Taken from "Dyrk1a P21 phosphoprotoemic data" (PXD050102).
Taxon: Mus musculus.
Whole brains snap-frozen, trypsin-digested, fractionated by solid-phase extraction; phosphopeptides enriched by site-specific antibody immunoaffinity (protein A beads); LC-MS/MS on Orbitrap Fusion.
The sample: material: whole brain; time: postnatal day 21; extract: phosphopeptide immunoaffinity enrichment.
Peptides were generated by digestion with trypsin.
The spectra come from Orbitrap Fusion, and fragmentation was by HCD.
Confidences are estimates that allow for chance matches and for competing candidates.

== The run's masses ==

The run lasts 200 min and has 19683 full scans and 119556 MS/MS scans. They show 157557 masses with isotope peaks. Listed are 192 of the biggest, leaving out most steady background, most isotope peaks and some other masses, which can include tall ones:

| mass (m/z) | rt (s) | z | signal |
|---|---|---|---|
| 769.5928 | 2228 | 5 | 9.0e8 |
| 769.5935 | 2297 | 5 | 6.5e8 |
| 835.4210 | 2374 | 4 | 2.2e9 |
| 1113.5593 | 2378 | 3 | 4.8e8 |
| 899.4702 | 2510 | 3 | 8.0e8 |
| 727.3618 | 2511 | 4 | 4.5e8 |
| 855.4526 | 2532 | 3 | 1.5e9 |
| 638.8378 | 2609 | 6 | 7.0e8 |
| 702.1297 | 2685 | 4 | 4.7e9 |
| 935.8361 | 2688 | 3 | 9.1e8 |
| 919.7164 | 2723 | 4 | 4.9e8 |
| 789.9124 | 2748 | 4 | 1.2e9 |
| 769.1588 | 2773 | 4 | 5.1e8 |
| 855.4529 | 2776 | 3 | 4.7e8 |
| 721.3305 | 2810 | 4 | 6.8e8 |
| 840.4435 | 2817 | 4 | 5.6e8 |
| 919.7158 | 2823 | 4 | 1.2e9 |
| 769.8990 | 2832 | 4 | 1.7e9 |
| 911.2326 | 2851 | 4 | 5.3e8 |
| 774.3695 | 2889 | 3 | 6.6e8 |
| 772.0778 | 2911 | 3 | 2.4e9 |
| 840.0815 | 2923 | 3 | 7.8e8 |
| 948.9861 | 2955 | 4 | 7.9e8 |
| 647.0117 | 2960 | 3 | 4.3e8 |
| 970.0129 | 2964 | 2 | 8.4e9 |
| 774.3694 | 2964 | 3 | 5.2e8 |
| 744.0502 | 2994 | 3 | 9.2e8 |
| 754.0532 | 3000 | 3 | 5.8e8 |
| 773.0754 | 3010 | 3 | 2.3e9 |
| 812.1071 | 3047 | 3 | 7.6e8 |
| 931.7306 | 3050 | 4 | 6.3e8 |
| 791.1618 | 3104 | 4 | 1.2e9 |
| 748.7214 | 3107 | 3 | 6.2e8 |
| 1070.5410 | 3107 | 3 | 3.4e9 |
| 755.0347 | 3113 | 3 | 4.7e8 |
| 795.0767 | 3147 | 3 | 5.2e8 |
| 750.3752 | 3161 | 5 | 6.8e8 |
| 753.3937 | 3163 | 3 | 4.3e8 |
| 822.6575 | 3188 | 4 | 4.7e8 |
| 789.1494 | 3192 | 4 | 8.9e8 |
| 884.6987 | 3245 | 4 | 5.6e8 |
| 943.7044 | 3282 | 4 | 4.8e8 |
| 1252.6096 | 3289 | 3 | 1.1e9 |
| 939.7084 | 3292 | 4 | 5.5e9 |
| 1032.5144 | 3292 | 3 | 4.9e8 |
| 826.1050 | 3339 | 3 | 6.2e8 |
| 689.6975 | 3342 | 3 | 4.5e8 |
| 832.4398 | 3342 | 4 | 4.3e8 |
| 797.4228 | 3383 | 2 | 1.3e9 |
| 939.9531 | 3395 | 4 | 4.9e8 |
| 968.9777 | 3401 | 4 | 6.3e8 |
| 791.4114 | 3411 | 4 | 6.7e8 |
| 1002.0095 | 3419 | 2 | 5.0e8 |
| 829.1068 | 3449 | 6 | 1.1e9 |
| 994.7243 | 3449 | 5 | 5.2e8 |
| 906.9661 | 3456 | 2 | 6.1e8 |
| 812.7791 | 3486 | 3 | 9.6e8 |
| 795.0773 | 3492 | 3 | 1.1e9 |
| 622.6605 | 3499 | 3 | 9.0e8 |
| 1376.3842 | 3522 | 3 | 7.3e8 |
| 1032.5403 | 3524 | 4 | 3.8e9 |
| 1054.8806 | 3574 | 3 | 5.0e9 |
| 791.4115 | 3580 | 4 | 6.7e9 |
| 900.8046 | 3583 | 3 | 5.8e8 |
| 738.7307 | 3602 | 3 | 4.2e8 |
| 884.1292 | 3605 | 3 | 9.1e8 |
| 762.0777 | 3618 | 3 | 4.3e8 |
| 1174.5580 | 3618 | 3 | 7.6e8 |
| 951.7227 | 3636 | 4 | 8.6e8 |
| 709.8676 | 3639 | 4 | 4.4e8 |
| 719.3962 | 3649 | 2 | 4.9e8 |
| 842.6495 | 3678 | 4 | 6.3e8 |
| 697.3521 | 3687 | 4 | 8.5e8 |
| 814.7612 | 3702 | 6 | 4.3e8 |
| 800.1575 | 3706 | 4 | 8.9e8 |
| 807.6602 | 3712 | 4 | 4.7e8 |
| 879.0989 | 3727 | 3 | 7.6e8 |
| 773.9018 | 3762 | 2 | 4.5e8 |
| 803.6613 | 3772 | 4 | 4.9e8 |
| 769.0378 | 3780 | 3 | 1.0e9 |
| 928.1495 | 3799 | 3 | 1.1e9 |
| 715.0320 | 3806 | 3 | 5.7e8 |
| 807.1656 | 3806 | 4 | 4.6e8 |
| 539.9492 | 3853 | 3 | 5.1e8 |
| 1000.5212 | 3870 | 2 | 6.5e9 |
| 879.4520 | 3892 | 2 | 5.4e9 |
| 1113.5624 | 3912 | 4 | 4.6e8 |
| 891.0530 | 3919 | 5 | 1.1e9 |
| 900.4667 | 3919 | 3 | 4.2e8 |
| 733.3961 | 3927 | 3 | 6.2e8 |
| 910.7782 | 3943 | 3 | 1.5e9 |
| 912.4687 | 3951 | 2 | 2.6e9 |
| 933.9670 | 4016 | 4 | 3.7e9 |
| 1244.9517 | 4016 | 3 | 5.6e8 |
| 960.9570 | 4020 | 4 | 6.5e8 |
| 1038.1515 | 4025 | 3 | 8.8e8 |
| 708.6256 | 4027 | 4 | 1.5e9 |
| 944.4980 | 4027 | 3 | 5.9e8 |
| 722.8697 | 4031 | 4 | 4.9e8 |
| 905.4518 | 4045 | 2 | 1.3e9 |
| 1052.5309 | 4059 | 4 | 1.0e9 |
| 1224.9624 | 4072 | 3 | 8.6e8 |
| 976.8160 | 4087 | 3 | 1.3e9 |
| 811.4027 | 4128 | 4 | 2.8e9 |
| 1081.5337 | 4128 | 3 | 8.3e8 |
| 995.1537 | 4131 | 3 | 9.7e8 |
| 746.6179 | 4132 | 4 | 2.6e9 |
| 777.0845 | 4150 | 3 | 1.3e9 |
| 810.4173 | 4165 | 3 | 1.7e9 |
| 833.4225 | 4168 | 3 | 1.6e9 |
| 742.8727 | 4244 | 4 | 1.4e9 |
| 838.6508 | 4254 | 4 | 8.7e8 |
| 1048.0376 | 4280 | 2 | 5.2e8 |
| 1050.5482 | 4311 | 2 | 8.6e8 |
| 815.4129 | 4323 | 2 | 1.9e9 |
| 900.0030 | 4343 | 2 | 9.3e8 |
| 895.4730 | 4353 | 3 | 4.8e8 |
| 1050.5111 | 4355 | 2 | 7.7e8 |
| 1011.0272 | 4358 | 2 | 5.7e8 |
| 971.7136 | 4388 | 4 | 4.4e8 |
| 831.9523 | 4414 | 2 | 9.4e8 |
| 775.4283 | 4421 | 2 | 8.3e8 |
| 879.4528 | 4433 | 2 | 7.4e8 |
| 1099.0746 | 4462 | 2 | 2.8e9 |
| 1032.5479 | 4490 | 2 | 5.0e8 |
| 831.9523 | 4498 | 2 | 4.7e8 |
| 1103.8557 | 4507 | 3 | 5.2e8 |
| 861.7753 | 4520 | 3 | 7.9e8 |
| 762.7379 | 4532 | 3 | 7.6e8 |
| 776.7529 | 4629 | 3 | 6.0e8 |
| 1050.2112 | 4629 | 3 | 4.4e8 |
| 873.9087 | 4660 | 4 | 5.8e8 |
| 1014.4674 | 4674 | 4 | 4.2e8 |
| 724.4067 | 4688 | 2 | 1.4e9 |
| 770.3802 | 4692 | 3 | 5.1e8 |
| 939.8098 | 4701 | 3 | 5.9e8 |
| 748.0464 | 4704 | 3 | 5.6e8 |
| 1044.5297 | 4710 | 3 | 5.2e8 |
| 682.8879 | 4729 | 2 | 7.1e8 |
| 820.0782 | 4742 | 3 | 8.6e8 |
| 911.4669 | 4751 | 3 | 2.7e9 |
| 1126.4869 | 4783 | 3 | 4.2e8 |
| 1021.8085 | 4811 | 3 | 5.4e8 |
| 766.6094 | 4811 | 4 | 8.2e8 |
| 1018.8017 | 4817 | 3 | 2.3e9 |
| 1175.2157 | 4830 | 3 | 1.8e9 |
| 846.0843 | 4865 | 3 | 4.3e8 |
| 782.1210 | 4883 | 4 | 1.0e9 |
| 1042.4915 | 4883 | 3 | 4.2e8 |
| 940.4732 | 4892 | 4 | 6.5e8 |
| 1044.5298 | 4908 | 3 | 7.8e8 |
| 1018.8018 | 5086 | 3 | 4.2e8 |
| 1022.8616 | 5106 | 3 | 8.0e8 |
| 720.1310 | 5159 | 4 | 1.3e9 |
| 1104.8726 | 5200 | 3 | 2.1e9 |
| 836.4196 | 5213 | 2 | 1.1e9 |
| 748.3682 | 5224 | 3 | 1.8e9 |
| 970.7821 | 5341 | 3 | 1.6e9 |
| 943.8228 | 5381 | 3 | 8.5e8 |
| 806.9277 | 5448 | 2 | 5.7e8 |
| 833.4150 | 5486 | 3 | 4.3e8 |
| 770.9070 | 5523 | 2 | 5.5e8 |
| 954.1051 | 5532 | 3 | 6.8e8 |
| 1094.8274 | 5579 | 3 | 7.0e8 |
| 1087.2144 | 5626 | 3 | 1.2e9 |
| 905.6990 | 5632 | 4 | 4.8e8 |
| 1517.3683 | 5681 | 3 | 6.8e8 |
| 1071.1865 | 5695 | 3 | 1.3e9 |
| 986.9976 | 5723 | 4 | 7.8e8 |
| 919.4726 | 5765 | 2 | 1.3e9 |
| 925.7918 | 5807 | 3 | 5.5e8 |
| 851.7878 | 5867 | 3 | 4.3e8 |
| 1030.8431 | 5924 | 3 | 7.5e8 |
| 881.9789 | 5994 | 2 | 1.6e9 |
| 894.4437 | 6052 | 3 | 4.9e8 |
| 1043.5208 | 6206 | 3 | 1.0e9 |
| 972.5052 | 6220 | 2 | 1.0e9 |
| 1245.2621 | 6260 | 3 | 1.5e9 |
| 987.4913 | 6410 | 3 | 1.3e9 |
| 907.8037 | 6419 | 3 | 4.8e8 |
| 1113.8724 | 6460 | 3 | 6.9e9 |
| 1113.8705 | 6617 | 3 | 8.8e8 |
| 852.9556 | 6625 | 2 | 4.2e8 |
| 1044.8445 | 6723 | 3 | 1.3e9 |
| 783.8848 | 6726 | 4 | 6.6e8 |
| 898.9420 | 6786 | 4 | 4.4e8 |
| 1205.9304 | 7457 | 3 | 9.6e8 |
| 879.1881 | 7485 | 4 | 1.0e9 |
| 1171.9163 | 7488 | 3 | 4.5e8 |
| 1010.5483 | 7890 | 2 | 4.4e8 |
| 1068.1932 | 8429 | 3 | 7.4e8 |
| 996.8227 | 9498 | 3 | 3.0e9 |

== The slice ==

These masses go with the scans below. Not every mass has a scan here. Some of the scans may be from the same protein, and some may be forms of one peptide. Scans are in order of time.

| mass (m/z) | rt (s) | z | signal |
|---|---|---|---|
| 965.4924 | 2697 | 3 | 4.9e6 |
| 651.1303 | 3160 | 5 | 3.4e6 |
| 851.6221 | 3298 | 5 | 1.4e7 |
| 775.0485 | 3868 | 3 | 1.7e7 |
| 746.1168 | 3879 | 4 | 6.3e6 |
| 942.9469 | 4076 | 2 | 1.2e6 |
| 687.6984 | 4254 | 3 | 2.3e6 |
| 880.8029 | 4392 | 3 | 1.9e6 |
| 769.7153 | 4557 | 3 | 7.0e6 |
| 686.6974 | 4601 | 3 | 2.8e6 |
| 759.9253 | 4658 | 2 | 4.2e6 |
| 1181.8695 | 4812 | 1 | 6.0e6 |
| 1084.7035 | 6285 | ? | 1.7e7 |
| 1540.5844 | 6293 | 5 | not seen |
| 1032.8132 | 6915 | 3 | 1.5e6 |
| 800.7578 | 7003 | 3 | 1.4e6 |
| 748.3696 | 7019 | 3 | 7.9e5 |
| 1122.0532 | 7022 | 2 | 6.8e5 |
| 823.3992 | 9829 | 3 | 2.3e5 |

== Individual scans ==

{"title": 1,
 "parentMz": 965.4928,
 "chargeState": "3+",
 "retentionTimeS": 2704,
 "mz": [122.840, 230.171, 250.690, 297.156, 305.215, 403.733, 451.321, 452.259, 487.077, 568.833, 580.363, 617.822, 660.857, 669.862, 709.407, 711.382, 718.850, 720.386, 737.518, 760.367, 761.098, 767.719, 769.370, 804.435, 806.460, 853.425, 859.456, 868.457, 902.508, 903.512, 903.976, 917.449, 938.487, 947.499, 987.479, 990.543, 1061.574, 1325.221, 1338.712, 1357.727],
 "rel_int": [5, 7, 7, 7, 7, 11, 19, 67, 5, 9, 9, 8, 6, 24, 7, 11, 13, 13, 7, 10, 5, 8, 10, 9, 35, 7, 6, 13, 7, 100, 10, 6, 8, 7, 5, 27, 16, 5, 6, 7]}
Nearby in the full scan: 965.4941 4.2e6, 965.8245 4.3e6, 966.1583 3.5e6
Fragment assignments:
y(1) 451.32
y(2) 580.36
y(3) 709.41
y(4) 806.46
y(4)^2 403.73
y(5) 903.51
y(5)^2 452.26
y(6) 990.54
y(7) 1061.57
y(10) 1357.73
b(1) 737.52
b(5)^2 617.82
b(7)^2 718.85
b(8)^2 769.37
b(10)^2 853.43
b(11)^2 917.45
b(5)-98^2 568.83
b(7)-98 1338.71
b(7)-98^2 669.86
b(8)-98^2 720.39
b(8)-18^2 760.37
b(10)-98^2 804.44
b(11)-98^2 868.46
b(12)-98^2 903.98
b(13)-98^2 947.50
b(13)-18^2 987.48
PAQ internal 297.16
intact tag 305.22
Match: (tmtpro)-K(tmtpro)SS(ph)QDSDTPAQASPPEEK(tmtpro), about even; or (tmtpro)-K(tmtpro)S(ph)SQDSDTPAQASPPEEK(tmtpro), about even
The doubt is over which residue is modified.

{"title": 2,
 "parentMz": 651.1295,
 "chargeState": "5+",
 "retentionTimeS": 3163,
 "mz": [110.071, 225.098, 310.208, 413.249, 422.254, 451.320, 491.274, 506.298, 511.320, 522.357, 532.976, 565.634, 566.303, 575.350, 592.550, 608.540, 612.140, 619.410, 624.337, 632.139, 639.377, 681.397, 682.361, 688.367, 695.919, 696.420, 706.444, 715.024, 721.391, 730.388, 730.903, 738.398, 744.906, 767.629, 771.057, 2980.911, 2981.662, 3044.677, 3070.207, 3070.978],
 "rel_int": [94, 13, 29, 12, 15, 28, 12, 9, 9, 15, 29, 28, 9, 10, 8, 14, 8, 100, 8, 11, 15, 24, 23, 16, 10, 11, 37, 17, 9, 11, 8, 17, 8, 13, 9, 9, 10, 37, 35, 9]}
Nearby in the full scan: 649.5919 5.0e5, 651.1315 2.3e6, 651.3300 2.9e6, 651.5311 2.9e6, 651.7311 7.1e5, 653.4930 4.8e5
Fragment assignments:
y(1) 451.32
y(2) 522.36
y(3) 619.41
y(3)^2 310.21
y(4) 706.44
y(5)^2 422.25
y(7)^2 506.30
y(11)^2 730.39
b(5)^2 624.34
b(6)^2 688.37
b(7)^2 744.91
y(5)-18^2 413.25
y(11)-98^2 681.40
b(4)-98^2 511.32
b(5)-98^2 575.35
b(6)-98^2 639.38
b(7)-98^2 695.92
HS internal 225.10
H immonium 110.07
b(7)-98^2+i 696.42
Match: (tmtpro)-S(ph)K(tmtpro)SQQQLHS(ph)PALS(ph)PAHSPAK(tmtpro), about even; or (tmtpro)-SK(tmtpro)S(ph)QQQLHS(ph)PALS(ph)PAHSPAK(tmtpro), about even
The doubt is over which residue is modified.

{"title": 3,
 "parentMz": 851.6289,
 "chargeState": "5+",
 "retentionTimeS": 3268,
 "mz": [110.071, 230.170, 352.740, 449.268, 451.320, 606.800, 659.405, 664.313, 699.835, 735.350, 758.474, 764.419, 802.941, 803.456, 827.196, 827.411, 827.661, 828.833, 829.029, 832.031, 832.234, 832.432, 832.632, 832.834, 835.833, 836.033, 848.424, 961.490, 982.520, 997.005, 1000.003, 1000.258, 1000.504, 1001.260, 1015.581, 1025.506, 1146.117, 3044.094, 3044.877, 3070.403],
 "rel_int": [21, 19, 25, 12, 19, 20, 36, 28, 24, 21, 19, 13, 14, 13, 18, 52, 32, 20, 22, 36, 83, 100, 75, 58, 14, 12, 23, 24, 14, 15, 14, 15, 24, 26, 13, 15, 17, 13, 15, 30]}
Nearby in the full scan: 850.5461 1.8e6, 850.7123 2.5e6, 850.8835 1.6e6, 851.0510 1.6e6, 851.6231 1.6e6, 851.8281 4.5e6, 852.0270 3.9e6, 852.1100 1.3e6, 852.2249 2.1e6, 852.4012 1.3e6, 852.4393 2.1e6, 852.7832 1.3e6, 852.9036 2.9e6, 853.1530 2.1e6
Fragment assignments:
y(1) 451.32
b(6) 961.49
b(8)^2 606.80
b(9)^2 664.31
b(10)^2 699.84
b(11)^2 735.35
parent-98^5 832.03
H immonium 110.07
parent-98^5+i 832.23
parent-98^5+2i 832.43
parent-98^5+3i 832.63
Match: (tmtpro)-QNLEGDHNDAAMETEAPK(tmtpro)S(ph)EGK(tmtpro)EDVDK(tmtpro), about even; or (tmtpro)-QNLEGDHNDAAMET(ph)EAPK(tmtpro)SEGK(tmtpro)EDVDK(tmtpro), less likely
The doubt is over which residue is modified.

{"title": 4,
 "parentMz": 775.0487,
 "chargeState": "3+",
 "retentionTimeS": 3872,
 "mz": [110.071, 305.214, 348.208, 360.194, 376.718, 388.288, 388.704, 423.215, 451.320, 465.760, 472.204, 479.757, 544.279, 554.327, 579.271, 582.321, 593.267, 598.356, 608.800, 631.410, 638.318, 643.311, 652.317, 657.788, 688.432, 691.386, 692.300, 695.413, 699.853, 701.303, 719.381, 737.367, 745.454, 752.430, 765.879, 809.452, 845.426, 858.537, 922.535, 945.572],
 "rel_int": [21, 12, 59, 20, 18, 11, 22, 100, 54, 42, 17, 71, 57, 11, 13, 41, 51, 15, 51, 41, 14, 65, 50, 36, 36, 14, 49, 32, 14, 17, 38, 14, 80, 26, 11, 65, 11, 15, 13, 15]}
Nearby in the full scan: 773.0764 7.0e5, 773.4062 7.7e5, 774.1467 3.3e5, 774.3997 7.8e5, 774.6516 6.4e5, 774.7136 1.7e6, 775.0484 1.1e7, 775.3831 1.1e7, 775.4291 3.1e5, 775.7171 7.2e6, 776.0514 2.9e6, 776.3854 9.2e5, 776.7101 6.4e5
Fragment assignments:
y(1) 451.32
y(2) 598.36
y(3) 695.41
y(3)^2 348.21
y(4) 752.43
y(4)^2 376.72
y(5) 809.45
y(6) 922.54
b(3) 582.32
b(4) 719.38
b(4)^2 360.19
b(5)^2 388.70
b(6)^2 472.20
b(8)^2 593.27
b(9)^2 657.79
b(10)^2 701.30
y(3)-64 631.41
y(4)-64 688.43
y(5)-64 745.45
y(6)-64 858.54
y(7)-64 945.57
b(6)-98 845.43
b(6)-98^2 423.22
b(7)-98^2 479.76
b(8)-98^2 544.28
b(9)-98^2 608.80
b(10)-98^2 652.32
b(10)-18^2 692.30
b(12)-98^2 737.37
b(13)-98^2 765.88
a(3) 554.33
a(4) 691.39
H immonium 110.07
intact tag 305.21
Match: (tmtpro)-GGYHGS(ph)LEESLGGPM(ox)K(tmtpro), almost certain

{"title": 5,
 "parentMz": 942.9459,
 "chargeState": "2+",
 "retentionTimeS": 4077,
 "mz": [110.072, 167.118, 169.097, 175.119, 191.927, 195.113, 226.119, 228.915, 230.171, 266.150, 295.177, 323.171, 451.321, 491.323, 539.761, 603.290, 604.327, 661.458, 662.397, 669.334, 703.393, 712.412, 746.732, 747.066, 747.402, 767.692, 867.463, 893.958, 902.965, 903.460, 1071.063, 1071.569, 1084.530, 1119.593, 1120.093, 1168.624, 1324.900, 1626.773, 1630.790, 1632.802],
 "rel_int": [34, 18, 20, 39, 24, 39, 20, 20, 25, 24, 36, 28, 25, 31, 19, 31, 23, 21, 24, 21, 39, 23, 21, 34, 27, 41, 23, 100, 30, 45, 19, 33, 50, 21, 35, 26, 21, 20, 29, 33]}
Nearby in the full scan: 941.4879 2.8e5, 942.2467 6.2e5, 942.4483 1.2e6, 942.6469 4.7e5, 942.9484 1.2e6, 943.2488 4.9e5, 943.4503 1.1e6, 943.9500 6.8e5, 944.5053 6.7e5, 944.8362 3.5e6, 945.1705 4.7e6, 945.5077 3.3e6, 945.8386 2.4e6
Fragment assignments:
y(1) 175.12
y(6) 712.41
y(9) 1084.53
b(3)-98 604.33
b(4)-98 703.39
parent-98^2 893.96
Match: (tmtpro)-TES(ph)VPC(cam)DINNPVR, more likely than not; or (tmtpro)-T(ph)ESVPC(cam)DINNPVR, less likely
The doubt is over which residue is modified.

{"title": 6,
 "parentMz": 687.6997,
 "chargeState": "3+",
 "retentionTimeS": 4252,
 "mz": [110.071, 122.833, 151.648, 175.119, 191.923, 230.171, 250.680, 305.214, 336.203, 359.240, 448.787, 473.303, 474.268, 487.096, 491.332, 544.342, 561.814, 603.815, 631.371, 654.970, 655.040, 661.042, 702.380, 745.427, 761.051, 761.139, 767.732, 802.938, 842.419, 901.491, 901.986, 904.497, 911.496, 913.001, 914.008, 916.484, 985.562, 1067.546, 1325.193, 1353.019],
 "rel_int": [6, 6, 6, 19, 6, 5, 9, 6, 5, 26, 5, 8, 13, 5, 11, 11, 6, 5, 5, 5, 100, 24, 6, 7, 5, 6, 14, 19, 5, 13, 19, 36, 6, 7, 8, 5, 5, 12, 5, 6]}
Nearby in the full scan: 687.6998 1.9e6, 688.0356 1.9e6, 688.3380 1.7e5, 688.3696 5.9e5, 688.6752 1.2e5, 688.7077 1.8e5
Fragment assignments:
y(1) 175.12
y(3) 359.24
y(4) 474.27
y(6) 702.38
b(2) 473.30
b(3) 544.34
b(6)^2 448.79
y(10)-98 1067.55
b(10)-98^2 631.37
b(12)-98^2 745.43
b(13)-98^2 802.94
parent-98^3 655.04
intact tag 305.21
Match: (tmtpro)-PAAPVRPAQS(ph)LDDLAR, highly likely

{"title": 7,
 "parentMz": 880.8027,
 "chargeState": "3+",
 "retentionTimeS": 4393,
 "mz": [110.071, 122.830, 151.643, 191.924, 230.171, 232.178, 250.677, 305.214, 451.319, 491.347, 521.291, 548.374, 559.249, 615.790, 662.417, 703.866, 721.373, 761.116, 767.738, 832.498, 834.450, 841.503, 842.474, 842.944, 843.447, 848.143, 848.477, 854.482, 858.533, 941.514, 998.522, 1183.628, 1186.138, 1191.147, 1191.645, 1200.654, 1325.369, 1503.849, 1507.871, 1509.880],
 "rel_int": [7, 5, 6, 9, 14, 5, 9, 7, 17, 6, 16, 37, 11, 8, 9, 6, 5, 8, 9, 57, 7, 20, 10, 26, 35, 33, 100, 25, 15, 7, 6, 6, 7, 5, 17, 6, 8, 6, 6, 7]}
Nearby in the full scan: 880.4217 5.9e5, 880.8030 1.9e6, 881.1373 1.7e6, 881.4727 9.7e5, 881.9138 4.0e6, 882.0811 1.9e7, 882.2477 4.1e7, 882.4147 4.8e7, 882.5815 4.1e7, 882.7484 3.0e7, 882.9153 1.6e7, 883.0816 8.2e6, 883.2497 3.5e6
Fragment assignments:
y(1) 451.32
y(2) 548.37
y(3) 662.42
y(5) 858.53
b(2) 521.29
b(4) 721.37
b(5) 834.45
y(5)-17 841.50
b(13)-98^2 842.94
parent-98^3 848.14
intact tag 305.21
b(13)-98^2+i 843.45
Match: (tmtpro)-TDAELNETARPLS(ph)PVNPK(tmtpro), highly likely; or (tmtpro)-TDAELNET(ph)ARPLSPVNPK(tmtpro), less likely
The doubt is over which residue is modified.

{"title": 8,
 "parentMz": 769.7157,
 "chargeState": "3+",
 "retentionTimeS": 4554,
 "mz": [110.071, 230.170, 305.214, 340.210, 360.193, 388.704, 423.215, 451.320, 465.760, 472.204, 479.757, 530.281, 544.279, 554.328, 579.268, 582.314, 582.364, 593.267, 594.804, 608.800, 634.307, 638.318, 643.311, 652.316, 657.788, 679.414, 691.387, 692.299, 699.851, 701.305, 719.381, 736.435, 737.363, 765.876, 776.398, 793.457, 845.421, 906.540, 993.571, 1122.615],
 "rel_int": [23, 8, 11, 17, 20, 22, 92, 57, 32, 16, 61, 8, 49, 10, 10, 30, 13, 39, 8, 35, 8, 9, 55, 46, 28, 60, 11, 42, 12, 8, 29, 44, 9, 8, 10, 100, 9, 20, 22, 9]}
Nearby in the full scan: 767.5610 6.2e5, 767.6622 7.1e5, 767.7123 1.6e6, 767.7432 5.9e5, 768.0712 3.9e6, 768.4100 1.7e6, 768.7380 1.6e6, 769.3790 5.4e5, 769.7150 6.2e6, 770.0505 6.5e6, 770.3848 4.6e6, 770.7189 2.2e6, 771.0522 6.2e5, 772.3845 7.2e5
Relative to scan 4, the neutral mass is about 16.00 Da lighter. Shared peaks include that scan's b(4), b(4)^2, b(5)^2, b(6)^2, b(8)^2, b(9)^2, b(10)^2 and y(1). Shifted by that mass, divided by the ion's charge: that scan's y(2) to 582.36, y(3) to 679.41, y(3)^2 to 340.21, y(4) to 736.44, y(5) to 793.46.
Fragment assignments:
y(1) 451.32
y(2) 582.36
y(3) 679.41
y(3)^2 340.21
y(4) 736.44
y(5) 793.46
y(6) 906.54
y(7) 993.57
y(8) 1122.62
b(4) 719.38
b(4)^2 360.19
b(5) 776.40
b(5)^2 388.70
b(6)^2 472.20
b(8)^2 593.27
b(9)^2 657.79
b(10)^2 701.31
b(6)-98 845.42
b(6)-98^2 423.22
b(7)-98^2 479.76
b(8)-98^2 544.28
b(9)-98^2 608.80
b(10)-98^2 652.32
b(10)-18^2 692.30
b(12)-98^2 737.36
b(13)-98^2 765.88
a(3) 554.33
a(4) 691.39
H immonium 110.07
intact tag 305.21
Match: (tmtpro)-GGYHGS(ph)LEESLGGPMK(tmtpro), almost certain

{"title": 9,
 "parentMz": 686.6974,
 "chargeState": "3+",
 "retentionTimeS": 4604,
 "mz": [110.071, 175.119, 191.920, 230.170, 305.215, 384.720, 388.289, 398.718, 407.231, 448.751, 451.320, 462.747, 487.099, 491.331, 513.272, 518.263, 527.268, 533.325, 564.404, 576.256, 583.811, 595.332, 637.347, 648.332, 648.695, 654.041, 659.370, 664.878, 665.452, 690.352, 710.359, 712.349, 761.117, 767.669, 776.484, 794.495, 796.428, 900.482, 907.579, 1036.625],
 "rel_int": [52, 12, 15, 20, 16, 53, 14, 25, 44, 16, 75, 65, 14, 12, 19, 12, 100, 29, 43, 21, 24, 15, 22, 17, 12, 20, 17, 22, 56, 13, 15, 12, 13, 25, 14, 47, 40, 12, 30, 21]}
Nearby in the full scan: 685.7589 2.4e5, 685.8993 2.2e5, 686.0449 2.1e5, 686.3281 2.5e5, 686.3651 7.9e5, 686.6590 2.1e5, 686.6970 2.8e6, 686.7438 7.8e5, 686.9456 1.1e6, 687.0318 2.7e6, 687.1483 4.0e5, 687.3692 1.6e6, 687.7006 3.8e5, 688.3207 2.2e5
Fragment assignments:
y(1) 451.32
y(2) 564.40
y(3) 665.45
y(4) 794.50
y(5) 907.58
y(6) 1036.63
b(2) 533.33
b(7)^2 576.26
y(4)-18 776.48
b(4)-98 659.37
b(5)-98 796.43
b(5)-98^2 398.72
b(6)-98^2 462.75
b(7)-98^2 527.27
b(8)-98^2 583.81
b(9)-98^2 648.33
parent-98^3 654.04
H immonium 110.07
intact tag 305.22
Match: (tmtpro)-LDGS(ph)HQELETLK(tmtpro), almost certain

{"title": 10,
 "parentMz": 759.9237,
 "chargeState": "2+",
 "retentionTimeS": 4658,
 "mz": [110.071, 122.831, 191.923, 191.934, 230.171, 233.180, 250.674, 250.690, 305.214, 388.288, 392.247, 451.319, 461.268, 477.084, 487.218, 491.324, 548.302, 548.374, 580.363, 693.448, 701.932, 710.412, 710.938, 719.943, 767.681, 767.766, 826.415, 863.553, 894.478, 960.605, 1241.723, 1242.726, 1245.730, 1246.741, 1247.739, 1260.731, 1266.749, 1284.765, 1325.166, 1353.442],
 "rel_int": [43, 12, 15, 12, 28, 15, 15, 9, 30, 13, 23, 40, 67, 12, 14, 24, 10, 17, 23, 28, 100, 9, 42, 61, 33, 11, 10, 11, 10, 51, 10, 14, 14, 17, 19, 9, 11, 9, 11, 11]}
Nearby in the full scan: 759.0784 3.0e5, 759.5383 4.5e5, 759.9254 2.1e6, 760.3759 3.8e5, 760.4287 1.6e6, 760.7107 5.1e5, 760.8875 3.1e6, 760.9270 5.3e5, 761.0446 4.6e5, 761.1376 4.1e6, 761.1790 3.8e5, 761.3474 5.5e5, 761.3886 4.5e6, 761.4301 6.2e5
Fragment assignments:
y(1) 451.32
y(2) 580.36
y(3) 693.45
y(5) 863.55
y(6) 960.61
b(1) 392.25
b(2)-98 461.27
parent-98^2 710.94
intact tag 305.21
Match: (tmtpro)-SS(ph)PGILEK(tmtpro), highly likely

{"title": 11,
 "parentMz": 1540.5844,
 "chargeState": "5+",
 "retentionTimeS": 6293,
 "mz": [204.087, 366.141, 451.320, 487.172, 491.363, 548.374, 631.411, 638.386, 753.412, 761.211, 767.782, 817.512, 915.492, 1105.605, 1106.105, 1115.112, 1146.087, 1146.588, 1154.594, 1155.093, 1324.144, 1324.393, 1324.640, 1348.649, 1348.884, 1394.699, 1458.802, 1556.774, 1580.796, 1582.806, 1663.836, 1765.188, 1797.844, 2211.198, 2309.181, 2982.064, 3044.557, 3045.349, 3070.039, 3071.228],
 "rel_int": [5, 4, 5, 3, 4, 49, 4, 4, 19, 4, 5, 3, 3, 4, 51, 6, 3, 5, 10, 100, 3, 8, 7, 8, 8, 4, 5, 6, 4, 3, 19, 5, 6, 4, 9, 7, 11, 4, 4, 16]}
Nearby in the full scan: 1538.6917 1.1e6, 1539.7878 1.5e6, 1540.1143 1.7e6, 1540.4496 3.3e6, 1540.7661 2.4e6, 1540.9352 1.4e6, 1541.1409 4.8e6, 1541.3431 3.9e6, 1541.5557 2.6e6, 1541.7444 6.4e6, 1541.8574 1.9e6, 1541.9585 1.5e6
Fragment assignments: -
Match: no peptide assigned

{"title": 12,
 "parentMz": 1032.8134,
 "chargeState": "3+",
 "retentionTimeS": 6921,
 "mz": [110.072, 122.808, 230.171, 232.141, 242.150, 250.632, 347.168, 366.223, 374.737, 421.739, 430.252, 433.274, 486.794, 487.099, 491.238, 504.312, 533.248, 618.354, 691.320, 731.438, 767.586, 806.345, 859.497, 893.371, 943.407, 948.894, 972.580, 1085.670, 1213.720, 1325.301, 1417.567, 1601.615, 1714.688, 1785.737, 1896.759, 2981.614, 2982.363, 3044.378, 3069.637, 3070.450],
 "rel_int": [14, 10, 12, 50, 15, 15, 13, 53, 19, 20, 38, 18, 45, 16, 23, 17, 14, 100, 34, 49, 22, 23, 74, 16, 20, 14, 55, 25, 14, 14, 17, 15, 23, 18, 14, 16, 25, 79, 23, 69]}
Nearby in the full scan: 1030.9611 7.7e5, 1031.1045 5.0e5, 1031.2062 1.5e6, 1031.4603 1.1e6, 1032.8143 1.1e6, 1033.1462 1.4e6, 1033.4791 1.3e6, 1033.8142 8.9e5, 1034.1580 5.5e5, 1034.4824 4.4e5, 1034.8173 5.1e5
Fragment assignments:
y(2) 232.14
y(3) 347.17
y(4) 533.25
y(6) 691.32
y(7) 806.35
y(8) 943.41
y(12) 1417.57
b(2) 433.27
b(3) 504.31
b(4) 618.35
b(5) 731.44
b(6) 859.50
b(7) 972.58
b(8) 1085.67
b(9) 1213.72
y(14)-98 1601.62
y(15)-98 1714.69
y(16)-98 1785.74
y(16)-98^2 893.37
LQ internal 242.15
H immonium 110.07
Match: (tmtpro)-GAANLQLIQALS(ph)DSEEEHDSAWDGR, highly likely

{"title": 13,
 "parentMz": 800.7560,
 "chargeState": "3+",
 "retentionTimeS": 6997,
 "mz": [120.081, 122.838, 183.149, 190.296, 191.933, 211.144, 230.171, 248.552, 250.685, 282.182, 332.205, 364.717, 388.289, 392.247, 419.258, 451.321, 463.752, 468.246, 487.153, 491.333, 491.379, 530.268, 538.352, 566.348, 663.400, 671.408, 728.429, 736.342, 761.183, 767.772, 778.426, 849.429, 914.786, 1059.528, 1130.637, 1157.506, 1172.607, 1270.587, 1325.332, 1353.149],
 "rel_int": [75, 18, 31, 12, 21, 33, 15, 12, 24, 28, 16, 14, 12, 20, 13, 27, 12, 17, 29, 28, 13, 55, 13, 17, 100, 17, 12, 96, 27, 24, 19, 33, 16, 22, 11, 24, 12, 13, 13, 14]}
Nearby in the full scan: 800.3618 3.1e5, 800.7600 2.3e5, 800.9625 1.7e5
Fragment assignments:
y(1) 451.32
y(2) 566.35
y(3) 663.40
y(3)^2 332.21
y(4) 778.43
y(8) 1130.64
b(1) 392.25
b(8) 1157.51
b(9) 1270.59
b(4)-98 671.41
b(5)-98 728.43
b(8)-98 1059.53
b(9)-98 1172.61
PLA internal 282.18
PLAAD internal 468.25
Match: (tmtpro)-SPS(ph)LGSEDLPLAADPDK(tmtpro), more likely than not; or (tmtpro)-S(ph)PSLGSEDLPLAADPDK(tmtpro), less likely
The doubt is over which residue is modified.

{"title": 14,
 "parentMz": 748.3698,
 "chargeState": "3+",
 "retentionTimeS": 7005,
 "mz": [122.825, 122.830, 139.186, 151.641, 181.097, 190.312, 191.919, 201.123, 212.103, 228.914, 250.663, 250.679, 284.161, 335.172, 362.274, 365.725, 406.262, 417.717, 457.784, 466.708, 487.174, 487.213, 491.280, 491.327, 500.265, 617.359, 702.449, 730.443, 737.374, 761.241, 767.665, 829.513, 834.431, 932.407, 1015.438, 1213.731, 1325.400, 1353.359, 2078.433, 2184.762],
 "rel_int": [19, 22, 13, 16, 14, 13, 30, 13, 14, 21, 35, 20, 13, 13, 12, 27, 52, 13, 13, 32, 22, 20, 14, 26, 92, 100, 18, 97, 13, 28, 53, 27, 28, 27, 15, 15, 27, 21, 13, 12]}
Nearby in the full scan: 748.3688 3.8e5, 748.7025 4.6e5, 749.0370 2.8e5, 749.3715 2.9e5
Fragment assignments:
y(4) 500.27
y(8) 932.41
y(8)^2 466.71
b(1) 406.26
b(3) 617.36
b(4) 730.44
b(5) 829.51
y(7)-98 737.37
y(8)-98 834.43
y(8)-98^2 417.72
y(9)-98 1015.44
a(4) 702.45
VT internal 201.12
PN internal 212.10
Match: (tmtpro)-TPNIVTTVT(ph)PPGT(ph)PPMR, more likely than not; or (tmtpro)-TPNIVTT(ph)VTPPGT(ph)PPMR, less likely; or (tmtpro)-TPNIVT(ph)TVTPPGT(ph)PPMR, less likely
The doubt is over which residue is modified.

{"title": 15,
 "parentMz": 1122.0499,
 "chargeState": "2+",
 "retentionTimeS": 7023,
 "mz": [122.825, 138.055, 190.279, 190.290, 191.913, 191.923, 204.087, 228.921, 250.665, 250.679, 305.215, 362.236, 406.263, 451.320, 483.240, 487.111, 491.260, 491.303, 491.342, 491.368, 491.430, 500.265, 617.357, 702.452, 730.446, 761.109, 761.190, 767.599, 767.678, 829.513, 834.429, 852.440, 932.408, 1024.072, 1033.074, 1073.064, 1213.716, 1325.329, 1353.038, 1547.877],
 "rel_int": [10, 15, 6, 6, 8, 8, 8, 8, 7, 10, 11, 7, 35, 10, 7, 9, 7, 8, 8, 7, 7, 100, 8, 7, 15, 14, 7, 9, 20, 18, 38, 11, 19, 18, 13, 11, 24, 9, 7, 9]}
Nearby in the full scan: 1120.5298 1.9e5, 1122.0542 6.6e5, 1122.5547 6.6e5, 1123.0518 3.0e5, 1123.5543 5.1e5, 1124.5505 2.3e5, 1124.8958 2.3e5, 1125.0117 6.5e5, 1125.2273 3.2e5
Fragment assignments:
y(4) 500.27
y(8) 932.41
b(1) 406.26
b(3) 617.36
b(4) 730.45
b(5) 829.51
y(4)-17 483.24
y(8)-98 834.43
b(9)-98 1213.72
a(4) 702.45
parent-98^2 1073.06
intact tag 305.22
Match: (tmtpro)-TPNIVTTVT(ph)PPGT(ph)PPMR, more likely than not; or (tmtpro)-TPNIVT(ph)TVTPPGT(ph)PPMR, less likely; or (tmtpro)-TPNIVTT(ph)VTPPGT(ph)PPMR, less likely
The doubt is over which residue is modified.

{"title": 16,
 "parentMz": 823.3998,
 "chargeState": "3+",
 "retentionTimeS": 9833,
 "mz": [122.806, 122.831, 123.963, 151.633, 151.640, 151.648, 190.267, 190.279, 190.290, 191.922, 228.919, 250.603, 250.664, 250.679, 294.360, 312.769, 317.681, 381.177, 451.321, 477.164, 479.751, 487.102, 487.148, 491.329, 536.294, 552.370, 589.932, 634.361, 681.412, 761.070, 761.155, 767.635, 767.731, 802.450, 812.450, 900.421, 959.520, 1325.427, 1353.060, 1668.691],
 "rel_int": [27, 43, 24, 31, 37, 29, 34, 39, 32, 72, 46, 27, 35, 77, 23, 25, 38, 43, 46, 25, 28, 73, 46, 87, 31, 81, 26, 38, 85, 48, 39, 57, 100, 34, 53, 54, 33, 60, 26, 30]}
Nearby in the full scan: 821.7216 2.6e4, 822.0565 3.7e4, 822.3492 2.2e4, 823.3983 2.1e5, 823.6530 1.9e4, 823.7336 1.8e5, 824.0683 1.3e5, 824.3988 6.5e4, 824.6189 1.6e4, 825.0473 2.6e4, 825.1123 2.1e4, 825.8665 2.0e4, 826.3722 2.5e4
Fragment assignments:
y(1) 451.32
y(2) 552.37
y(3) 681.41
y(4) 812.45
y(5) 959.52
b(5) 900.42
b(3)-98 634.36
b(5)-98 802.45
Match: (tmtpro)-M(ox)LS(ph)PASS(ph)LELFMETK(tmtpro), more likely than not; or (tmtpro)-M(ox)LS(ph)PAS(ph)SLELFMETK(tmtpro), less likely
The doubt is over which residue is modified.

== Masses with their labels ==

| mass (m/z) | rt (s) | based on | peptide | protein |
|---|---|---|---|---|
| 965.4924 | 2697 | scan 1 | (tmtpro)-K(tmtpro)SS(ph)QDSDTPAQASPPEEK(tmtpro) (site uncertain) | Arhgap27 |
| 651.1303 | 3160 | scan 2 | (tmtpro)-S(ph)K(tmtpro)SQQQLHS(ph)PALS(ph)PAHSPAK(tmtpro) (site uncertain) | Bsn |
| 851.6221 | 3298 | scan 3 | (tmtpro)-QNLEGDHNDAAMETEAPK(tmtpro)S(ph)EGK(tmtpro)EDVDK(tmtpro) (site uncertain) | Hspa4l |
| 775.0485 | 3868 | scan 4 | (tmtpro)-GGYHGS(ph)LEESLGGPM(ox)K(tmtpro) | Hivep2 |
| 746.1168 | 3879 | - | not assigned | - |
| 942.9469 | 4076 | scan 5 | (tmtpro)-TES(ph)VPC(cam)DINNPVR (site uncertain) | Ksr2 |
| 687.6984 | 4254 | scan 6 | (tmtpro)-PAAPVRPAQS(ph)LDDLAR | Arhgap27 |
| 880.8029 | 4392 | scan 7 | (tmtpro)-TDAELNETARPLS(ph)PVNPK(tmtpro) (site uncertain) | Tgoln1 |
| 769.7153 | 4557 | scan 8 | (tmtpro)-GGYHGS(ph)LEESLGGPMK(tmtpro) | Hivep2 |
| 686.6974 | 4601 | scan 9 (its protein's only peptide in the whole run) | (tmtpro)-LDGS(ph)HQELETLK(tmtpro) | Zwint (rests on one peptide) |
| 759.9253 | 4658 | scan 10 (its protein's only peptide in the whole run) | (tmtpro)-SS(ph)PGILEK(tmtpro) | Uncharacterized protein KIAA0825 homolog (Q3UPC7) (rests on one peptide) |
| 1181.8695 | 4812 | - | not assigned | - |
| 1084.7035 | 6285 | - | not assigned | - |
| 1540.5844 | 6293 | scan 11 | not assigned | - |
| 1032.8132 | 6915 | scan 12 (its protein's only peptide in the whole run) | (tmtpro)-GAANLQLIQALS(ph)DSEEEHDSAWDGR | Dcaf11 (rests on one peptide) |
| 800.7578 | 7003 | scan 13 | (tmtpro)-SPS(ph)LGSEDLPLAADPDK(tmtpro) (site uncertain) | Hivep2 |
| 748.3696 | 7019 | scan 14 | (tmtpro)-TPNIVTTVT(ph)PPGT(ph)PPMR (site uncertain) | Ksr2 |
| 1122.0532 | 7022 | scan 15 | (tmtpro)-TPNIVTTVT(ph)PPGT(ph)PPMR (site uncertain) | Ksr2 |
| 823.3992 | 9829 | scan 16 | (tmtpro)-M(ox)LS(ph)PASS(ph)LELFMETK(tmtpro) (site uncertain) | Hivep2 |

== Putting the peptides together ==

- Scans 1 and 6: 2 peptides of Rho GTPase-activating protein 27 (Arhgap27, A2AB59). These scans cover residues 146-161 and 457-474 of its 869 residues.
- Scans 4, 8, 13 and 16: 3 peptides of Transcription factor HIVEP2 (Hivep2, Q3UHF7). These scans cover residues 309-324, 762-778 and 1429-1443 of its 2430 residues.
- Scans 5, 14 and 15: 2 peptides of Kinase suppressor of Ras 2 (Ksr2, Q3UVC0). These scans cover residues 265-281 and 473-485 of its 951 residues.